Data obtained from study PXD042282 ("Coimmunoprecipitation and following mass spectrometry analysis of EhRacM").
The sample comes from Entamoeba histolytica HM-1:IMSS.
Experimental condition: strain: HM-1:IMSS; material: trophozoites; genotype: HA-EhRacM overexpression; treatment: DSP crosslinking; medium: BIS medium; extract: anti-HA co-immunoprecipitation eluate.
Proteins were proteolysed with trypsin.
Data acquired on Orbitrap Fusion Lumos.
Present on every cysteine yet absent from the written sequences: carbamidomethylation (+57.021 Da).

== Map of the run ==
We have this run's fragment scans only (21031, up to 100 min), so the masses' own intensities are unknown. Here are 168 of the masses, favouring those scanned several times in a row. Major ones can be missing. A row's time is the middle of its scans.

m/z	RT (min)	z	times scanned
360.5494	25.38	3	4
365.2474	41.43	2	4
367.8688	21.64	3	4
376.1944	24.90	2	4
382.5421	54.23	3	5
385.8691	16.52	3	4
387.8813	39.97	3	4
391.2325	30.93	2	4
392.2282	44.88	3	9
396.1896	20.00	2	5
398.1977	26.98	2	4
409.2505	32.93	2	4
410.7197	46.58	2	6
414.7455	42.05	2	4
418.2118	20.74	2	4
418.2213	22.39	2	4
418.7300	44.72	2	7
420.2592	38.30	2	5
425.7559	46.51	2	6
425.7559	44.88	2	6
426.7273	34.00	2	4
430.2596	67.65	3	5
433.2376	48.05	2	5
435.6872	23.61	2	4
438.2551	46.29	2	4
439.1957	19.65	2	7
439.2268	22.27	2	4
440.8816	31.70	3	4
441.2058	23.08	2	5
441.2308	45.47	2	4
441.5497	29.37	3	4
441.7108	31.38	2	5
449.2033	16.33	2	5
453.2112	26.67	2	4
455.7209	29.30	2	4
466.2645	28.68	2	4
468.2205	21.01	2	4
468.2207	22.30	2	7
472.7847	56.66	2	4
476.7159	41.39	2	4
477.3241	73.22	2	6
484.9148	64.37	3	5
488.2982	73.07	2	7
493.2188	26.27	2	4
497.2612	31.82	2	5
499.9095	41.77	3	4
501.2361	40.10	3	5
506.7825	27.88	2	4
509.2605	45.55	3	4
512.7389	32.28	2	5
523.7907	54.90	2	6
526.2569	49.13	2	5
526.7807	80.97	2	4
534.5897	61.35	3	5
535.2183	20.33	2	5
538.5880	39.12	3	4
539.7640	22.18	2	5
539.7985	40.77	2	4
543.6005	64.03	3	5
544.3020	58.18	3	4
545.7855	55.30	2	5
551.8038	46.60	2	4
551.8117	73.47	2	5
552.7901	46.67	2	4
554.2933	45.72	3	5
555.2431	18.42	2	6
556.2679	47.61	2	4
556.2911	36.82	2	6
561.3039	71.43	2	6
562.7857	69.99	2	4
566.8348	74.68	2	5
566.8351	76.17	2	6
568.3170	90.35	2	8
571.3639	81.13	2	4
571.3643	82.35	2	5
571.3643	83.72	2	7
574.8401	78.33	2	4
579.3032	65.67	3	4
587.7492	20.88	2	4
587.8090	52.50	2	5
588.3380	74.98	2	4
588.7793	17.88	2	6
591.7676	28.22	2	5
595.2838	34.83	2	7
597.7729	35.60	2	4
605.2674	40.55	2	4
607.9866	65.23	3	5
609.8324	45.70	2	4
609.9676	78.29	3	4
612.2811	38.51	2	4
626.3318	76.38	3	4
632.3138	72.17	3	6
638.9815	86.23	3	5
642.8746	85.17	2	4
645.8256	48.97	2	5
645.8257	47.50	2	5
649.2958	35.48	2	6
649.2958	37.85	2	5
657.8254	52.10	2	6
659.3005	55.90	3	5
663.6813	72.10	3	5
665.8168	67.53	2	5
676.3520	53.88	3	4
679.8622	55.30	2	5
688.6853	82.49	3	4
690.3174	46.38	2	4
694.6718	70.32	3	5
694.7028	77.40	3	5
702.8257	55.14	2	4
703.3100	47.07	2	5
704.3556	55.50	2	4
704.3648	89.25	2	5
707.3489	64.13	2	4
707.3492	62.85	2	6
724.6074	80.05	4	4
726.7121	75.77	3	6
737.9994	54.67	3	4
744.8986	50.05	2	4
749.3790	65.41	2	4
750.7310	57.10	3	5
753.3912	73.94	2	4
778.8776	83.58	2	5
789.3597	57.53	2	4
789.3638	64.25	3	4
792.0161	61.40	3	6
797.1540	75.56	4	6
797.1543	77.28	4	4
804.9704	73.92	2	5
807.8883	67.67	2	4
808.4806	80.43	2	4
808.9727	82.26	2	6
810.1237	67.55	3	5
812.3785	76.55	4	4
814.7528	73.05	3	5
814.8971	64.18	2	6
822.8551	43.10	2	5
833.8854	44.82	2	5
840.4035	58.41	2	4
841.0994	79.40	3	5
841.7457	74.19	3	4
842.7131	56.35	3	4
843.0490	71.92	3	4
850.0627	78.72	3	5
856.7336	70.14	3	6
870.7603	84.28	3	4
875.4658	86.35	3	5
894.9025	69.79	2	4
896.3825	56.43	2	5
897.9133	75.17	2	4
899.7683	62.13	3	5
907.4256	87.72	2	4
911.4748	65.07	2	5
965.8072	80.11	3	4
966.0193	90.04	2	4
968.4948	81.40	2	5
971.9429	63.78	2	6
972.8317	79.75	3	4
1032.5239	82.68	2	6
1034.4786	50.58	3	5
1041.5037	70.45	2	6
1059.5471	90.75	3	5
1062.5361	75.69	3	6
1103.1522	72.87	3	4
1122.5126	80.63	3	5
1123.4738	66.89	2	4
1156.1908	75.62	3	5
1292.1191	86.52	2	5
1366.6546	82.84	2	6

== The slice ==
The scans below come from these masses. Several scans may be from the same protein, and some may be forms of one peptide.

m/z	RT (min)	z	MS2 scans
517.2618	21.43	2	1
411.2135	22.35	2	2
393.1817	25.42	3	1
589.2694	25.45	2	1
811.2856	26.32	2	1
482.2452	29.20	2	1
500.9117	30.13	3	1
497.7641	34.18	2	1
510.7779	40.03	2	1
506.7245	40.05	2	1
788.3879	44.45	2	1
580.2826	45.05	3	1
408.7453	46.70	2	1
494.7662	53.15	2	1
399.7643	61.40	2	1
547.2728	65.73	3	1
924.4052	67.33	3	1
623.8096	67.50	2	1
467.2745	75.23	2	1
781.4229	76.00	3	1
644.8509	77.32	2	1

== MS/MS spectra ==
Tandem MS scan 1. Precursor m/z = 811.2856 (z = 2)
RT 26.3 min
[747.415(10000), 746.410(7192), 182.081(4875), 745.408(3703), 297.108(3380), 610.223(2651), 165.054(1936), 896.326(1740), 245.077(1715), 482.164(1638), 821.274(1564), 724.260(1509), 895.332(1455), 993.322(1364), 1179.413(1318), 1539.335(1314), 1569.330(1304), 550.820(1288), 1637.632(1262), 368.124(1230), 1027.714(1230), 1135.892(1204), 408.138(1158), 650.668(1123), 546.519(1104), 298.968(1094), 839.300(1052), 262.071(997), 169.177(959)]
Possible identities: unassigned

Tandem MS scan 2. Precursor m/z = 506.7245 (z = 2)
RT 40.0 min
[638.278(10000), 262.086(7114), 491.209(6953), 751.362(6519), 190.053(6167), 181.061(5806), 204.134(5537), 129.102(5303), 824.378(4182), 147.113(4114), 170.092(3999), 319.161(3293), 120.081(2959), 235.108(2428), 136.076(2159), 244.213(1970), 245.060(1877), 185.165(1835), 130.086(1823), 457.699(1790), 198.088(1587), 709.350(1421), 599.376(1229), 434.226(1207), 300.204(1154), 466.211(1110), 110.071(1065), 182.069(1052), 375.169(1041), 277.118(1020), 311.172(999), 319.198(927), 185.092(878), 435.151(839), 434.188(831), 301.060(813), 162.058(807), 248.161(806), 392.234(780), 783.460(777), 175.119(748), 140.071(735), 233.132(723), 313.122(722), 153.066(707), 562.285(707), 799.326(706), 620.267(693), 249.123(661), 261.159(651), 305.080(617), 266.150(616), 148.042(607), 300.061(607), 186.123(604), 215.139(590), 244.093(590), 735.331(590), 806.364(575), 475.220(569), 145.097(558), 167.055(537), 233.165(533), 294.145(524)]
Possible identities:
* NM[Oxidation]LFGDDGK, probability 0.99
Assigned peaks: {"imm(F)": 120.081, "y1-H2O": 129.102, "y1-NH3": 130.086, "y1": 147.113, "y2-H2O": 186.123, "b2-CH4SO": 198.088, "y2": 204.134, "int LF-CO": 233.165, "b2-NH3": 245.060, "int LF": 261.159, "b2": 262.086, "b3-CH4SO": 311.172, "y3": 319.161, "b3": 375.169, "y4": 434.188, "int FGDD": 435.151, "y5": 491.209, "y6-H2O": 620.267, "y6": 638.278, "y7": 751.362}

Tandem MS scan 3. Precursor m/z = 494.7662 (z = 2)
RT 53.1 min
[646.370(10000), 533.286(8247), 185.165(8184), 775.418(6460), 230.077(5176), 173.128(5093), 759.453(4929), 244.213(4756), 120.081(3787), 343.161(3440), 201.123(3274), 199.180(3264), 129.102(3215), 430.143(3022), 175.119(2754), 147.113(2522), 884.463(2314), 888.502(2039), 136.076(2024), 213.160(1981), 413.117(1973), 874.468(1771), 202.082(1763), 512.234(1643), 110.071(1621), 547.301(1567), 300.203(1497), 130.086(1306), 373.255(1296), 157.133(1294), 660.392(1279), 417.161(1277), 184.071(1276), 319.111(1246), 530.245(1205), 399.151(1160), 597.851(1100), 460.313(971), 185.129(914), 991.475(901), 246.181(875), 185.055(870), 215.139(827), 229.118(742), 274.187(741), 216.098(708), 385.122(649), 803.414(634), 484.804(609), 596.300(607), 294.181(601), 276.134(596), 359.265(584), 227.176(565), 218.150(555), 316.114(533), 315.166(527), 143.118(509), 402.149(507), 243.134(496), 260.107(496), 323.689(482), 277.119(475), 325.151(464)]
Possible identities:
* NDLICVVR, probability 0.99
Assigned peaks: {"y1": 175.119, "a2": 202.082, "b2": 230.077, "y2": 274.187, "a3": 315.166, "y5^2": 323.689, "b3-H2O": 325.151, "b3": 343.161, "y3": 373.255, "y4": 533.286, "y5": 646.370, "y6": 759.453}
Further peaks fit a co-eluting peptide: VLDAETLVK [z=2] - y1 147.113, b2 213.160, y2 246.181, y3 359.265, y4 460.313, y6 660.392, y7 775.418, y8 888.502

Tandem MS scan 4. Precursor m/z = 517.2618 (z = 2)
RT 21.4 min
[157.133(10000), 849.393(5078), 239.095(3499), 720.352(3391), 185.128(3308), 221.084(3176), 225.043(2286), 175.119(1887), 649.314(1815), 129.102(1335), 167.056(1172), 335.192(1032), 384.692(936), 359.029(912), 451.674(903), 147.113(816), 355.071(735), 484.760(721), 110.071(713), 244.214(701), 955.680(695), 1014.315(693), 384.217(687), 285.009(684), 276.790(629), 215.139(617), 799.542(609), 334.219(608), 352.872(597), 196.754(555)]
Possible identities:
* ALEAENASTK, probability 0.99
Assigned peaks: {"y1-H2O": 129.102, "y1": 147.113, "a2": 157.133, "b2": 185.128, "y3": 335.192, "y6": 649.314, "y7": 720.352, "y8": 849.393}

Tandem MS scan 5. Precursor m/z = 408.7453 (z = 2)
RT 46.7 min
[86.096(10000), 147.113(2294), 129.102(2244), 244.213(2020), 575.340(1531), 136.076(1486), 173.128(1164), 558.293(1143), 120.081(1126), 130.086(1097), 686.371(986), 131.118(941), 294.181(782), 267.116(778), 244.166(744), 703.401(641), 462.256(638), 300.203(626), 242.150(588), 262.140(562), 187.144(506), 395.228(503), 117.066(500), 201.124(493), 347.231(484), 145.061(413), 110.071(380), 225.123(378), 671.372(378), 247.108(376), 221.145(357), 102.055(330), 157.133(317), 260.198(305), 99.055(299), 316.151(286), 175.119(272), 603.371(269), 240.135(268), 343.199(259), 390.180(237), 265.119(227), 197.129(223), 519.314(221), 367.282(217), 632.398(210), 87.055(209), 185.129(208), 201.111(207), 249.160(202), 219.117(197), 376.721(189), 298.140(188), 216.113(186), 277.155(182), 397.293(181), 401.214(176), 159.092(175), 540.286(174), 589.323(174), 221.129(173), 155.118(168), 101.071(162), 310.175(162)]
Possible identities:
* LQIDSLK, probability 0.99
Assigned peaks: {"imm(L/I)": 86.096, "imm(Q)": 101.071, "y1-H2O": 129.102, "y1-NH3": 130.086, "y1": 147.113, "int SL-CO": 173.128, "int SL": 201.124, "b2-NH3": 225.123, "b2": 242.150, "y2": 260.198, "int IDS-H2O": 298.140, "int IDS": 316.151, "y6-H2O^2": 343.199, "y3": 347.231, "y4": 462.256, "y5": 575.340, "y6-NH3": 686.371, "y6": 703.401}

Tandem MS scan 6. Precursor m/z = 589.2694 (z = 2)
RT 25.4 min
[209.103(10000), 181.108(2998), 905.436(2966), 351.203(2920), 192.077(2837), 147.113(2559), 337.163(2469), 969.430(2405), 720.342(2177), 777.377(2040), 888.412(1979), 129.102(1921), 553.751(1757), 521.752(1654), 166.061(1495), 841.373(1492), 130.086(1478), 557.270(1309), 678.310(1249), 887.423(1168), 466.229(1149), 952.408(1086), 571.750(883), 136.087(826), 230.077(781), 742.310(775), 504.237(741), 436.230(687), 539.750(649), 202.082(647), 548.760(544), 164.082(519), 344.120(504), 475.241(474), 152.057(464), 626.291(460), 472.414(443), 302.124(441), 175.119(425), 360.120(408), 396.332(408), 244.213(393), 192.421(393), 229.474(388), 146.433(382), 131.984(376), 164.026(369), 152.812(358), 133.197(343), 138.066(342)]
Possible identities:
* AHQVM[Oxidation]EDGFK, probability 0.99
Assigned peaks: {"y1-H2O": 129.102, "y1-NH3": 130.086, "y1": 147.113, "a2": 181.108, "b2": 209.103, "b3": 337.163, "y3": 351.203, "b4": 436.230, "y4": 466.229, "y9-CH4SO^2": 521.752, "y9^2": 553.751, "prec-CH4SO^2": 557.270, "y6-CH4SO": 678.310, "y6": 742.310, "y7-CH4SO": 777.377, "y7": 841.373, "y8-CH4SO": 905.436, "y8-NH3": 952.408, "y8": 969.430}

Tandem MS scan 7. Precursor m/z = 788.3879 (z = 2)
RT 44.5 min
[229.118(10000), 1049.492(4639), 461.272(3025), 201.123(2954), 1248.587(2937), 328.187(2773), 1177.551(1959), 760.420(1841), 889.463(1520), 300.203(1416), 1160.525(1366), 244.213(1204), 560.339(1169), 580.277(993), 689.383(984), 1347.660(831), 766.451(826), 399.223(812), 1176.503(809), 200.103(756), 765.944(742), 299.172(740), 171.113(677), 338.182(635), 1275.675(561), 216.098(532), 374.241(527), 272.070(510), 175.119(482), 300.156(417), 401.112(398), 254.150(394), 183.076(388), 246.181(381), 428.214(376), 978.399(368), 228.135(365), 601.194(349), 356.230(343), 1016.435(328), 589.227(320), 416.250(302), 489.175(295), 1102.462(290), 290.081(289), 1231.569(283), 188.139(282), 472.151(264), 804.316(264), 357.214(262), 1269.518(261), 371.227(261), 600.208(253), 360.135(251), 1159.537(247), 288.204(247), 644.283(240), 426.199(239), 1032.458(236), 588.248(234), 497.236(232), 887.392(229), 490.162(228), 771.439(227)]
Possible identities:
* VEVAQCEAEVSQVK, probability 0.99
Assigned peaks: {"int VA": 171.113, "int AQ": 200.103, "a2": 201.123, "int SQ": 216.098, "int QV": 228.135, "b2": 229.118, "y2": 246.181, "int CE-H2O": 272.070, "int CE": 290.081, "int VAQ": 299.172, "int EVA": 300.156, "b3": 328.187, "y3-H2O": 356.230, "y3-NH3": 357.214, "int AQC": 360.135, "a4": 371.227, "y3": 374.241, "b4": 399.223, "int EVAQ": 428.214, "y4": 461.272, "int AQCE": 489.175, "int CEAE": 490.162, "y5": 560.339, "y10-H2O^2": 580.277, "y6": 689.383, "y7": 760.420, "b8": 887.392, "y8": 889.463, "b9": 1016.435, "y9-NH3": 1032.458, "y9": 1049.492, "y10-H2O": 1159.537, "y10-NH3": 1160.525, "y10": 1177.551, "y11-NH3": 1231.569, "y11": 1248.587, "y12": 1347.660}

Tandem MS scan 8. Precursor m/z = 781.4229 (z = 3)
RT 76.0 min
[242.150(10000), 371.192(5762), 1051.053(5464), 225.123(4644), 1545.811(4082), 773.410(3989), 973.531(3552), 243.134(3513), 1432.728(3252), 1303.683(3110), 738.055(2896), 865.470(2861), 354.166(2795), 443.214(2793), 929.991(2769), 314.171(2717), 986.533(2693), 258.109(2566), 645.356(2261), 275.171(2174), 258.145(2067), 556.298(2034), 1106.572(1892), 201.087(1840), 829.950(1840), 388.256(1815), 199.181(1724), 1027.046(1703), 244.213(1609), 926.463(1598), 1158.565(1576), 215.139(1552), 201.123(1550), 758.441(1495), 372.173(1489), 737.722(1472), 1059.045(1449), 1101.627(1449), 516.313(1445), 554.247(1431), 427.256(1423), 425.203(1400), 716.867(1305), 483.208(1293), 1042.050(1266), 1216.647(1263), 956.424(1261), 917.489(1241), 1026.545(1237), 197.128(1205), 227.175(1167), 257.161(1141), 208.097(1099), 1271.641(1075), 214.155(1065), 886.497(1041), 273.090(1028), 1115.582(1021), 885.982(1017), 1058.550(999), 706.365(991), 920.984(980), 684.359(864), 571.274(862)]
Possible identities:
* IQELEAILESDKSQIEQLQK, probability 0.99
Assigned peaks: {"int IL-CO": 199.181, "int EA": 201.087, "a2": 214.155, "int EL-CO": 215.139, "b2-NH3": 225.123, "int IL": 227.175, "b2": 242.150, "int EL": 243.134, "y2-H2O": 257.161, "int QE": 258.109, "y2-NH3": 258.145, "y2": 275.171, "int LEA": 314.171, "b3-NH3": 354.166, "b3": 371.192, "int ELE": 372.173, "y3": 388.256, "int LEAI": 427.256, "int ELEA": 443.214, "y4": 516.313, "y5": 645.356, "b6": 684.359, "y12^2": 716.867, "y6": 758.441, "y13^2": 773.410, "y14^2": 829.950, "y15^2": 865.470, "y7": 886.497, "y16-H2O^2": 920.984, "y16^2": 929.991, "y8": 973.531, "y17^2": 986.533, "y18-H2O^2": 1042.050, "y18^2": 1051.053, "y9": 1101.627, "y19-NH3^2": 1106.572, "y10": 1216.647, "y11": 1303.683, "y12": 1432.728, "y13": 1545.811}

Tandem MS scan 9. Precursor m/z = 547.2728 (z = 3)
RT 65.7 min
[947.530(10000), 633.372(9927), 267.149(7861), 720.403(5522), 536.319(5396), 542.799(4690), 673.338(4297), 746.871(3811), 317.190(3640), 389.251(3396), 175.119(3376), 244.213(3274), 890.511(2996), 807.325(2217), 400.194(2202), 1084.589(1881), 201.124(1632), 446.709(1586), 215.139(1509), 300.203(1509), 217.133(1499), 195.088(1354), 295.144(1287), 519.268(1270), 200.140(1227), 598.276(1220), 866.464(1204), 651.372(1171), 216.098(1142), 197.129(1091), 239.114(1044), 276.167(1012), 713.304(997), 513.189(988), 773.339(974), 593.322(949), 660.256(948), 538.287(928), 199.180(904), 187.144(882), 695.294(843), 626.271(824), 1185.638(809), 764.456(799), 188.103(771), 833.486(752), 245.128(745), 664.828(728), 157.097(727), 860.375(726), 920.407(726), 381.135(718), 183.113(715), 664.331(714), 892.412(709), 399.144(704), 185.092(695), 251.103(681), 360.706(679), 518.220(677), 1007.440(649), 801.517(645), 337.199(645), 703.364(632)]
Possible identities:
* FFCTHGGISPFLTR, probability 0.99
Assigned peaks: {"int SP-CO": 157.097, "y1": 175.119, "int IS-H2O": 183.113, "int SP": 185.092, "int LT-CO": 187.144, "int HG": 195.088, "int LT-H2O": 197.129, "int IS": 201.124, "int LT": 215.139, "int PF-CO": 217.133, "int TH": 239.114, "int PF": 245.128, "a2": 267.149, "y2": 276.167, "b2": 295.144, "y5^2": 317.190, "y6^2": 360.706, "int CTH-H2O": 381.135, "y3": 389.251, "int CTH": 399.144, "y4": 536.319, "y10^2": 542.799, "y11^2": 593.322, "y5": 633.372, "y12-H2O^2": 664.331, "y12-NH3^2": 664.828, "y12^2": 673.338, "y6": 720.403, "y13^2": 746.871, "b7": 807.325, "y7": 833.486, "y8": 890.511, "a8": 892.412, "b8": 920.407, "y9": 947.530, "b9": 1007.440, "y10": 1084.589, "y11": 1185.638}

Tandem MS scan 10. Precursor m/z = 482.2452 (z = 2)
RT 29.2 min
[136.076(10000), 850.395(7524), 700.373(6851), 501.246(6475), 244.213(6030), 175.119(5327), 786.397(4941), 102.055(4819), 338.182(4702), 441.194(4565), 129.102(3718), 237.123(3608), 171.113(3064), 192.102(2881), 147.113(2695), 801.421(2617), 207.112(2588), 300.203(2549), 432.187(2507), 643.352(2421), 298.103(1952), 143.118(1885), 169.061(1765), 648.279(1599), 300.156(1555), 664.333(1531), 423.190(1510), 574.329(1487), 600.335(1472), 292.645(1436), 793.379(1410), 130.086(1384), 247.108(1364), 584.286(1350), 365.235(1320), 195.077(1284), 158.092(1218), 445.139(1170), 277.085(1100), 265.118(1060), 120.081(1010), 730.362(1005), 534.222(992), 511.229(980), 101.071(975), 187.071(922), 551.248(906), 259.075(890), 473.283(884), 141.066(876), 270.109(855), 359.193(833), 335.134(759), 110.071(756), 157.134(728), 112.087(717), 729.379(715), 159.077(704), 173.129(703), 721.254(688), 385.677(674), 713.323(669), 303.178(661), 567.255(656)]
Possible identities:
* IGELQM[Oxidation]EK, probability 0.99
Assigned peaks: {"imm(Q)": 101.071, "imm(E)": 102.055, "y1-H2O": 129.102, "y1-NH3": 130.086, "a2": 143.118, "y1": 147.113, "b2": 171.113, "b3": 300.156, "y3-CH4SO": 359.193, "y3": 423.190, "y4-NH3": 534.222, "y4": 551.248, "y5-CH4SO": 600.335, "y5": 664.333, "y6-CH4SO": 729.379, "y7-CH4SO": 786.397, "y6": 793.379, "y7": 850.395}

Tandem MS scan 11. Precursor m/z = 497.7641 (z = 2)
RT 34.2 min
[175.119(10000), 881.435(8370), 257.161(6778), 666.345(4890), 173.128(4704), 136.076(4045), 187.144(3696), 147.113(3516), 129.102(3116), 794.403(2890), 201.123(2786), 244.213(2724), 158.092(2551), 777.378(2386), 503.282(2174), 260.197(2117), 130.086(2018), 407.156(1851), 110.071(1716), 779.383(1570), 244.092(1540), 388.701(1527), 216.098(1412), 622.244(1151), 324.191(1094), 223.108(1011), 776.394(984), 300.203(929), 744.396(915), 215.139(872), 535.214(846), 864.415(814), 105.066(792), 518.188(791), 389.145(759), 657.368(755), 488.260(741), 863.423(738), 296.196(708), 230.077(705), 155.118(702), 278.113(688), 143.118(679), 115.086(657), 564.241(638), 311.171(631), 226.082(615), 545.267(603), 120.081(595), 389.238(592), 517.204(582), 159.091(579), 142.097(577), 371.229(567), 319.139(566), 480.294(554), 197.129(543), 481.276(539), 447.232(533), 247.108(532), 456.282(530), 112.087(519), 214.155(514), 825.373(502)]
Possible identities:
* LSQYNEIK, probability 0.99
Assigned peaks: {"y1-H2O": 129.102, "y1-NH3": 130.086, "imm(Y)": 136.076, "y1": 147.113, "a2": 173.128, "b2": 201.123, "int SQ": 216.098, "int NE-H2O": 226.082, "int NE": 244.092, "y2": 260.197, "int YN": 278.113, "b3-H2O": 311.171, "y3-H2O": 371.229, "y6-H2O^2": 388.701, "int YNE-H2O": 389.145, "y3": 389.238, "int YNE": 407.156, "y4": 503.282, "int QYNE": 535.214, "y5": 666.345, "y6-H2O": 776.394, "y6-NH3": 777.378, "y6": 794.403, "y7-H2O": 863.423, "y7-NH3": 864.415, "y7": 881.435}

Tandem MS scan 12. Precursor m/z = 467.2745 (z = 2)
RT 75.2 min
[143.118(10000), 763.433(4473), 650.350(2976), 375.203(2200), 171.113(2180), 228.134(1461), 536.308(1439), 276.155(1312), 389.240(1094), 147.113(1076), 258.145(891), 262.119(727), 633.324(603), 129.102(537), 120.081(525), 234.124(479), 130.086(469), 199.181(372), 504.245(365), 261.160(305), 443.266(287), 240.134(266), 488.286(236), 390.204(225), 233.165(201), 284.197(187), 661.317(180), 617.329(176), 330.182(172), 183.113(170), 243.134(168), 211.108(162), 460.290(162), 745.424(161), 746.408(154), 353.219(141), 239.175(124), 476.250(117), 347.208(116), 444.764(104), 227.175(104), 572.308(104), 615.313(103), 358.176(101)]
Possible identities:
* GLLNFLEK, probability 0.99
Assigned peaks: {"imm(F)": 120.081, "y1-H2O": 129.102, "y1-NH3": 130.086, "a2": 143.118, "y1": 147.113, "b2": 171.113, "int LL-CO": 199.181, "int LL": 227.175, "int LN": 228.134, "int FL-CO": 233.165, "int NF-CO": 234.124, "int LE": 243.134, "y2-H2O": 258.145, "int FL": 261.160, "int NF": 262.119, "y2": 276.155, "b3": 284.197, "int LNF": 375.203, "y3": 389.240, "int FLE": 390.204, "int LLNF": 488.286, "int NFLE": 504.245, "y4": 536.308, "y5-NH3": 633.324, "y5": 650.350, "y6-H2O": 745.424, "y6-NH3": 746.408, "y6": 763.433}

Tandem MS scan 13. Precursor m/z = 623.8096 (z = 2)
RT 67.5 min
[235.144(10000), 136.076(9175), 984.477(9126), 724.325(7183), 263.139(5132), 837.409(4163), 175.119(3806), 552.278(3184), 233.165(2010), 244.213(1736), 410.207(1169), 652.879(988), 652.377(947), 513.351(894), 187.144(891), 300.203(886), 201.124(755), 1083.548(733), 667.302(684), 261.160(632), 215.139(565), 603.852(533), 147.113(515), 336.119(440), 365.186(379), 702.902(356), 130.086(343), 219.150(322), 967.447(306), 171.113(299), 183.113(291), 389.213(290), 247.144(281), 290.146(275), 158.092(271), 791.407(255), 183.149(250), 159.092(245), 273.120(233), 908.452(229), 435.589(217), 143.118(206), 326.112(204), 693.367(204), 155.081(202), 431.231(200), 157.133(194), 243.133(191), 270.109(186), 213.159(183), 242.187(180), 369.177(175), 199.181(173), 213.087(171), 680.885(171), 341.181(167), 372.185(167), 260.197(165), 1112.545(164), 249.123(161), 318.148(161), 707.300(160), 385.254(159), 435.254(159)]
Possible identities:
* YVFLGDYVDR, probability 0.99
Assigned peaks: {"imm(Y)": 136.076, "int LG-CO": 143.118, "y1-NH3": 158.092, "int LG": 171.113, "y1": 175.119, "int VF-CO": 219.150, "int FL-CO": 233.165, "a2": 235.144, "int VF": 247.144, "int FL": 261.160, "b2": 263.139, "y2-NH3": 273.120, "y2": 290.146, "int GDY": 336.119, "y3-NH3": 372.185, "y3": 389.213, "b3": 410.207, "y4": 552.278, "y5": 667.302, "y6-NH3": 707.300, "y6": 724.325, "y7": 837.409, "y8-NH3": 967.447, "y8": 984.477, "y9": 1083.548}

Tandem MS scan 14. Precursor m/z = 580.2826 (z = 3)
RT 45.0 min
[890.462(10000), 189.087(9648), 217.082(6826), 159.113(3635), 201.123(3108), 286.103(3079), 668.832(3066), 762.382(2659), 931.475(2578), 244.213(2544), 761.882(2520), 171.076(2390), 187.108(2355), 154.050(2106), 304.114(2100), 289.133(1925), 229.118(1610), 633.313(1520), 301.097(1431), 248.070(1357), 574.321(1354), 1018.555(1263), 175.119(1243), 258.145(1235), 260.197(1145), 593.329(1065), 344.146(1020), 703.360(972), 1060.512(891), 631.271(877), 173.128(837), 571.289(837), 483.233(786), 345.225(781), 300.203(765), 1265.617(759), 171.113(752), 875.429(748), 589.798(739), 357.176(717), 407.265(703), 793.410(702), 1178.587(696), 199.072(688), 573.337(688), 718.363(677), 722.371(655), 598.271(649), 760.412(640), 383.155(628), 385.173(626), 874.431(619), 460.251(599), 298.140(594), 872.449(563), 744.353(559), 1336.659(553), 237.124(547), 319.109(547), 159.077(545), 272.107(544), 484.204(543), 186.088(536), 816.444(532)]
Possible identities:
* SESVASCKPAEGEFLK, probability 0.99
Assigned peaks: {"int AS": 159.077, "int SV-CO": 159.113, "int VA": 171.113, "int SV": 187.108, "a2": 189.087, "b2-H2O": 199.072, "b2": 217.082, "int SC": 248.070, "int SVA": 258.145, "y2": 260.197, "b3-H2O": 286.103, "int CK": 289.133, "int PAE": 298.140, "int ASC-H2O": 301.097, "b3": 304.114, "int ASC": 319.109, "b4-H2O": 385.173, "y3": 407.265, "int PAEGE": 484.204, "y10^2": 589.798, "y5": 593.329, "int PAEGEF": 631.271, "y11^2": 633.313, "y12^2": 668.832, "y13^2": 718.363, "y6": 722.371, "y14^2": 761.882, "y14^2 isotope": 762.382, "y7": 793.410, "y8-H2O": 872.449, "y8": 890.462, "y9": 1018.555, "y10": 1178.587, "y11": 1265.617, "y12": 1336.659}

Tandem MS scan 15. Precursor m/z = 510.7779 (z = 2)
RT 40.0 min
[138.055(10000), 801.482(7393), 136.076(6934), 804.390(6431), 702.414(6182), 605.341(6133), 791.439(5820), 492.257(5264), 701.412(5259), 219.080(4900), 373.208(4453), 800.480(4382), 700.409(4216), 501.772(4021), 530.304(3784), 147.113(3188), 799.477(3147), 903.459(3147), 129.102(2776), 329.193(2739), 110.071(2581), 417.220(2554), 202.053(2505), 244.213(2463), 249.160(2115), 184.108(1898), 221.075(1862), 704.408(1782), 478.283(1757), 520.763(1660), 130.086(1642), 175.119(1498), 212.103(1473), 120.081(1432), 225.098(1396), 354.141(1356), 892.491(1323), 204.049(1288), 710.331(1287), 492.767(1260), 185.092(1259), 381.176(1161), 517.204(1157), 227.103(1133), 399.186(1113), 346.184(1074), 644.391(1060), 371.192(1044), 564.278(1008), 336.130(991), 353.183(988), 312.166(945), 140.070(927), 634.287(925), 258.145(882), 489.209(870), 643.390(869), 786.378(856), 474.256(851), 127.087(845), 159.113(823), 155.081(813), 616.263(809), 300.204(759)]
Possible identities:
* QTSVLYGPR, probability 0.99
Assigned peaks: {"imm(Y)": 136.076, "y1": 175.119, "b2-H2O": 212.103, "y3-NH3": 312.166, "y3": 329.193, "b4-NH3": 399.186, "y4": 492.257, "prec-H2O^2": 501.772, "y5": 605.341, "y6": 704.408, "y7": 791.439, "y8": 892.491}
Further peaks fit a co-eluting peptide: AM[Oxidation]VGIIAGGGR [z=2] - b2 219.080, y4 346.184, y5 417.220, y6 530.304, y7 643.390, y8 700.409, y9 799.477

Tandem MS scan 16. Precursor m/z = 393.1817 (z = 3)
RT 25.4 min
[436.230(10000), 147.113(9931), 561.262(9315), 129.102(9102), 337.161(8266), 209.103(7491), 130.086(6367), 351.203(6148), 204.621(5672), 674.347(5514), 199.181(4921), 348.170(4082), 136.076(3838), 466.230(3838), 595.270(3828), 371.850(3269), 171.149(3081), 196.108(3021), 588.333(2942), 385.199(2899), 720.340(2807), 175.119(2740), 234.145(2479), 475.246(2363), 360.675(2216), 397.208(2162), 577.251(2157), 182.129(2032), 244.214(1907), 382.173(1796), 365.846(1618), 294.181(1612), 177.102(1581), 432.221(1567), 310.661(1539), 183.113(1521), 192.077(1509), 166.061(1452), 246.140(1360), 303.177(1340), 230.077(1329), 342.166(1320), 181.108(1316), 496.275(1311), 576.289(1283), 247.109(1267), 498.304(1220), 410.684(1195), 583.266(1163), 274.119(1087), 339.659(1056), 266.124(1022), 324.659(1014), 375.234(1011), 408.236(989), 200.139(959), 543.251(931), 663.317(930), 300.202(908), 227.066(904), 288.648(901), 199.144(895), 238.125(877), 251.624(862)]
Same neutral mass as scan 6, at another charge and at about the same time. Recurring here: scan 6's b2, b3, b4, y1, y3 and y4.
Possible identities:
* AHQVM[Oxidation]EDGFK, probability 0.99
Assigned peaks: {"y1-H2O": 129.102, "y1-NH3": 130.086, "y1": 147.113, "a2": 181.108, "b2": 209.103, "y2": 294.181, "b3": 337.161, "y3": 351.203, "prec-CH4SO^3": 371.850, "a4": 408.236, "b4": 436.230, "y4": 466.230, "b5": 583.266, "y5": 595.270}

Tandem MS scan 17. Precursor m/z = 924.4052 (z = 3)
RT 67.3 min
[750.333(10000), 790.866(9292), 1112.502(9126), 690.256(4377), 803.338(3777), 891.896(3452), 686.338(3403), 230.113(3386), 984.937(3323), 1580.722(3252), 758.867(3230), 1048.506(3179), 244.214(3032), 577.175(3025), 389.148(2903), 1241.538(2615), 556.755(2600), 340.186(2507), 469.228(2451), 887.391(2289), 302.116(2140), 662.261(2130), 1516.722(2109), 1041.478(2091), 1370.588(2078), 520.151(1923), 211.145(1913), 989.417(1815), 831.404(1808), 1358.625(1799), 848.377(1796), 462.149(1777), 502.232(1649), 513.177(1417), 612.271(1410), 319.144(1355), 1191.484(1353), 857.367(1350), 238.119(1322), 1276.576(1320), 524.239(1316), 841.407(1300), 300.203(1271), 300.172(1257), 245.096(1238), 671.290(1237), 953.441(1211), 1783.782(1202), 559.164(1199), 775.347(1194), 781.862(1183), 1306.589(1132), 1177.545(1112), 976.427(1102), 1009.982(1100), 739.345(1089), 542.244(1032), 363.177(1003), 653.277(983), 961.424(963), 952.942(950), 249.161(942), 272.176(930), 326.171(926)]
Possible identities:
* GPM[Oxidation]CDILWSDPLEEPQHPETM[Oxidation]EK, probability 0.98
Assigned peaks: {"int PL": 211.145, "b3-CH4SO": 238.119, "int PM[Oxidation]": 245.096, "int LW-CO": 272.176, "int LW": 300.172, "b3": 302.116, "int DPL": 326.171, "int PLE": 340.186, "int PQH": 363.177, "int CDI": 389.148, "b4": 462.149, "int PLEE": 469.228, "int CDIL": 502.232, "b5-CH4SO": 513.177, "int PM[Oxidation]CD": 520.151, "y4": 524.239, "y9^2": 556.755, "b5-H2O": 559.164, "b5": 577.175, "y10-H2O^2": 612.271, "y5": 653.277, "a6": 662.261, "y6-CH4SO": 686.338, "b6": 690.256, "b7-CH4SO": 739.345, "y6": 750.333, "y13-CH4SO^2": 758.867, "a7": 775.347, "y13-H2O^2": 781.862, "y13^2": 790.866, "b7": 803.338, "y14^2": 848.377, "y7": 887.391, "y15^2": 891.896, "y16-CH4SO^2": 952.942, "y16-CH4SO^2 isotope": 953.441, "a8": 961.424, "y16-NH3^2": 976.427, "y16^2": 984.937, "b8": 989.417, "y17^2": 1041.478, "y9-CH4SO": 1048.506, "y9": 1112.502, "y10-CH4SO": 1177.545, "b10": 1191.484, "y10": 1241.538, "y11-CH4SO": 1306.589, "y11": 1370.588, "y13-CH4SO": 1516.722, "y13": 1580.722}

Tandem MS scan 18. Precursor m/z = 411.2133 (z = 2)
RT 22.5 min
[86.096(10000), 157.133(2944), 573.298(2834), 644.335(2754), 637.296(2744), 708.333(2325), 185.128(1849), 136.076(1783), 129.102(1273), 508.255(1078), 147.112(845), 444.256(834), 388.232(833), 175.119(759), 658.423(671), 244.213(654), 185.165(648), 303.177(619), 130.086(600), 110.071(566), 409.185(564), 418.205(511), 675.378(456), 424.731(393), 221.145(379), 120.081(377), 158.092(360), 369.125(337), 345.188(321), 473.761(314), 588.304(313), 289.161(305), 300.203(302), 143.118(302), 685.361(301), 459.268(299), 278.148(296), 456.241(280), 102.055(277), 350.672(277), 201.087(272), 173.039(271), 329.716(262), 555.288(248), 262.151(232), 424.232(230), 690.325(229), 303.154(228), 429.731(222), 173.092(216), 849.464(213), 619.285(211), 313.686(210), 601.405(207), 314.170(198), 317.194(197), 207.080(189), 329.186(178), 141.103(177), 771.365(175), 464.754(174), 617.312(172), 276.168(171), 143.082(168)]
Possible identities:
* LAEVM[Oxidation]SR, probability 0.99
Assigned peaks: {"imm(L/I)": 86.096, "imm(E)": 102.055, "a2": 157.133, "y1-NH3": 158.092, "int AE-CO": 173.092, "y1": 175.119, "b2": 185.128, "int AE": 201.087, "y2": 262.151, "b3": 314.170, "y3-CH4SO": 345.188, "y3": 409.185, "y4-CH4SO": 444.256, "y4": 508.255, "y5-CH4SO": 573.298, "y5-H2O": 619.285, "y5": 637.296, "y6-CH4SO": 644.335, "y6-H2O": 690.325, "y6": 708.333}

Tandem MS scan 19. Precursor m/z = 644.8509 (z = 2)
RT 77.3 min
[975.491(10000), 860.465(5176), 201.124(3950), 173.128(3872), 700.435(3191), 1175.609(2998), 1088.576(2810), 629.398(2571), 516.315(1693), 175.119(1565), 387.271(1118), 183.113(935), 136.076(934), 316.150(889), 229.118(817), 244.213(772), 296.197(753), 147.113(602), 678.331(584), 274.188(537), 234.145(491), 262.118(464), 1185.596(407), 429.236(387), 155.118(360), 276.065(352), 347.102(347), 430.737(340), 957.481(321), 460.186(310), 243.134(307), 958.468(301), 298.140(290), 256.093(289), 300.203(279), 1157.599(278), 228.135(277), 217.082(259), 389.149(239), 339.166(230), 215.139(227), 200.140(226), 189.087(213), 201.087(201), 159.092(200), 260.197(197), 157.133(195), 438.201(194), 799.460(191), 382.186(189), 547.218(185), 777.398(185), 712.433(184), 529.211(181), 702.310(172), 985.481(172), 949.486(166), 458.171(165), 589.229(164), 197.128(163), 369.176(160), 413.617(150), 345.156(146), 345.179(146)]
Possible identities:
* LSIDCALELVR, probability 0.99
Assigned peaks: {"a2": 173.128, "y1": 175.119, "b2-H2O": 183.113, "b2": 201.124, "int LE-CO": 215.139, "int ID": 229.118, "int LE": 243.134, "y2": 274.188, "int DC": 276.065, "b3-H2O": 296.197, "int SID-H2O": 298.140, "int SID": 316.150, "int CAL": 345.156, "int DCA": 347.102, "y3": 387.271, "int IDC": 389.149, "b4": 429.236, "y7^2": 430.737, "int IDCA": 460.186, "y4": 516.315, "y5": 629.398, "y6": 700.435, "y7": 860.465, "y8-H2O": 957.481, "y8-NH3": 958.468, "y8": 975.491, "y9": 1088.576, "y10-H2O": 1157.599, "y10": 1175.609}

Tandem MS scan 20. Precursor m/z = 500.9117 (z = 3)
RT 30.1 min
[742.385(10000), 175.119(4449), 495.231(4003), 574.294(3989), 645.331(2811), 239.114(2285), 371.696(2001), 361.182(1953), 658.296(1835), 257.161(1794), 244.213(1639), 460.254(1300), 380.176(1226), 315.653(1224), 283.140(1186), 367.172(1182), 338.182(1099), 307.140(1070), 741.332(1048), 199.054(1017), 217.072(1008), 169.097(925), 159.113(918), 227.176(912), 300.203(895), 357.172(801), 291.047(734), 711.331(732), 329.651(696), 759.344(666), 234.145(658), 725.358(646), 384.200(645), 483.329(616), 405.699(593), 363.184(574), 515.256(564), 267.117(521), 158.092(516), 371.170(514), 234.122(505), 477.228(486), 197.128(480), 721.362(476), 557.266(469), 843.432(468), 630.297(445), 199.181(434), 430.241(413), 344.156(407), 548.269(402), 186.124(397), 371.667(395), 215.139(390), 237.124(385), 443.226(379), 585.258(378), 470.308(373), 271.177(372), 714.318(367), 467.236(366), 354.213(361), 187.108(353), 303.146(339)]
Possible identities:
* THQQYTPANVGER, probability 0.99
Assigned peaks: {"y1-NH3": 158.092, "int PA": 169.097, "y1": 175.119, "b2": 239.114, "int PAN": 283.140, "b5^2": 329.651, "y3-NH3": 344.156, "y3": 361.182, "y7-NH3^2": 363.184, "b3": 367.172, "b6-H2O^2": 371.170, "y7^2": 371.696, "b6^2": 380.176, "y4-NH3": 443.226, "y4": 460.254, "a4": 467.236, "b4": 495.231, "y5-NH3": 557.266, "y5": 574.294, "a5": 630.297, "y6": 645.331, "b5": 658.296, "y7-NH3": 725.358, "b6-H2O": 741.332, "y7": 742.385, "b6": 759.344, "y8": 843.432}

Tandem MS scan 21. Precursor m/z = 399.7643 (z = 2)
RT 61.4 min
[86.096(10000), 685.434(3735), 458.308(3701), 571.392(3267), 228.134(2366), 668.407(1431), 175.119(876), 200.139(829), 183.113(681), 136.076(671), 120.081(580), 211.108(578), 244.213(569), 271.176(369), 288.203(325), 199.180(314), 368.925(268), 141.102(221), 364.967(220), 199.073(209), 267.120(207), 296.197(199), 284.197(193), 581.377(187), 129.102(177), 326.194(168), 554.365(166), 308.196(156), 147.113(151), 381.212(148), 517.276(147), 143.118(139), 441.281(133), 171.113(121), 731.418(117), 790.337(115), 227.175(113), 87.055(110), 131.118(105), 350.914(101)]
Possible identities:
* INIGLLR, probability 0.99
Assigned peaks: {"imm(L/I)": 86.096, "imm(N)": 87.055, "int IG-CO": 143.118, "int IG": 171.113, "y1": 175.119, "int LL-CO": 199.180, "a2": 200.139, "b2-NH3": 211.108, "int LL": 227.175, "b2": 228.134, "y2-NH3": 271.176, "int IGL": 284.197, "y2": 288.203, "b4-NH3": 381.212, "y4-NH3": 441.281, "y4": 458.308, "y5-NH3": 554.365, "y5": 571.392, "y6-NH3": 668.407, "y6": 685.434}

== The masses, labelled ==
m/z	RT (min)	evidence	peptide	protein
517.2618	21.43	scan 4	ALEAENASTK	Uncharacterized protein (C4LXS8)
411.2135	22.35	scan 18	LAEVM[Oxidation]SR	Uncharacterized protein (C4LXS8)
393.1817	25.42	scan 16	AHQVM[Oxidation]EDGFK	Serine/threonine-protein phosphatase (C4LWV7)
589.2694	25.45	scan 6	AHQVM[Oxidation]EDGFK	Serine/threonine-protein phosphatase (C4LWV7)
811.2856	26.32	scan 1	no label	-
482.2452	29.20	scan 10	IGELQM[Oxidation]EK	Uncharacterized protein (C4LXS8)
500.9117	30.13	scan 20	THQQYTPANVGER	Serine/threonine-protein phosphatase (C4LWV7)
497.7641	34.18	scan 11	LSQYNEIK	Serine/threonine-protein phosphatase (C4LWV7)
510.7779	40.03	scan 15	QTSVLYGPR	Serine/threonine-protein phosphatase (C4LWV7)
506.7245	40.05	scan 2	NM[Oxidation]LFGDDGK	Serine/threonine-protein phosphatase (C4LWV7)
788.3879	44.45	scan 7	VEVAQCEAEVSQVK	Uncharacterized protein (C4LXS8)
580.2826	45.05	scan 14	SESVASCKPAEGEFLK	Serine/threonine-protein phosphatase (C4LWV7)
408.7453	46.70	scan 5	LQIDSLK	Uncharacterized protein (C4LXS8)
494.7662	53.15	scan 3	NDLICVVR	Serine/threonine-protein phosphatase (C4LWV7)
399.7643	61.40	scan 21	INIGLLR	Serine/threonine-protein phosphatase (C4LWV7)
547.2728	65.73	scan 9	FFCTHGGISPFLTR	Serine/threonine-protein phosphatase (C4LWV7)
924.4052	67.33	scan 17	GPM[Oxidation]CDILWSDPLEEPQHPETM[Oxidation]EK	Serine/threonine-protein phosphatase (C4LWV7)
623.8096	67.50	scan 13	YVFLGDYVDR	Serine/threonine-protein phosphatase (C4LWV7)
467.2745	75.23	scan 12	GLLNFLEK	Serine/threonine-protein phosphatase (C4LWV7)
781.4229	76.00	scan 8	IQELEAILESDKSQIEQLQK	Uncharacterized protein (C4LXS8)
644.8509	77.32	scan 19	LSIDCALELVR	Serine/threonine-protein phosphatase (C4LWV7)

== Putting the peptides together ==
- Scans 2, 3, 6, 9, 11, 12, 13, 14, 15, 16, 17, 19, 20 and 21: 13 peptides of Serine/threonine-protein phosphatase (EHI_199120, C4LWV7). These scans cover residues 30-58, 74-89, 98-108, 155-164, 242-263, 272-294 and 312-346 of its 525 residues.
- Scans 4, 5, 7, 8, 10 and 18: 6 peptides of Uncharacterized protein (EHI_087350, C4LXS8). These scans cover residues 83-89, 143-156, 159-165, 223-232, 251-270 and 306-313 of its 493 residues.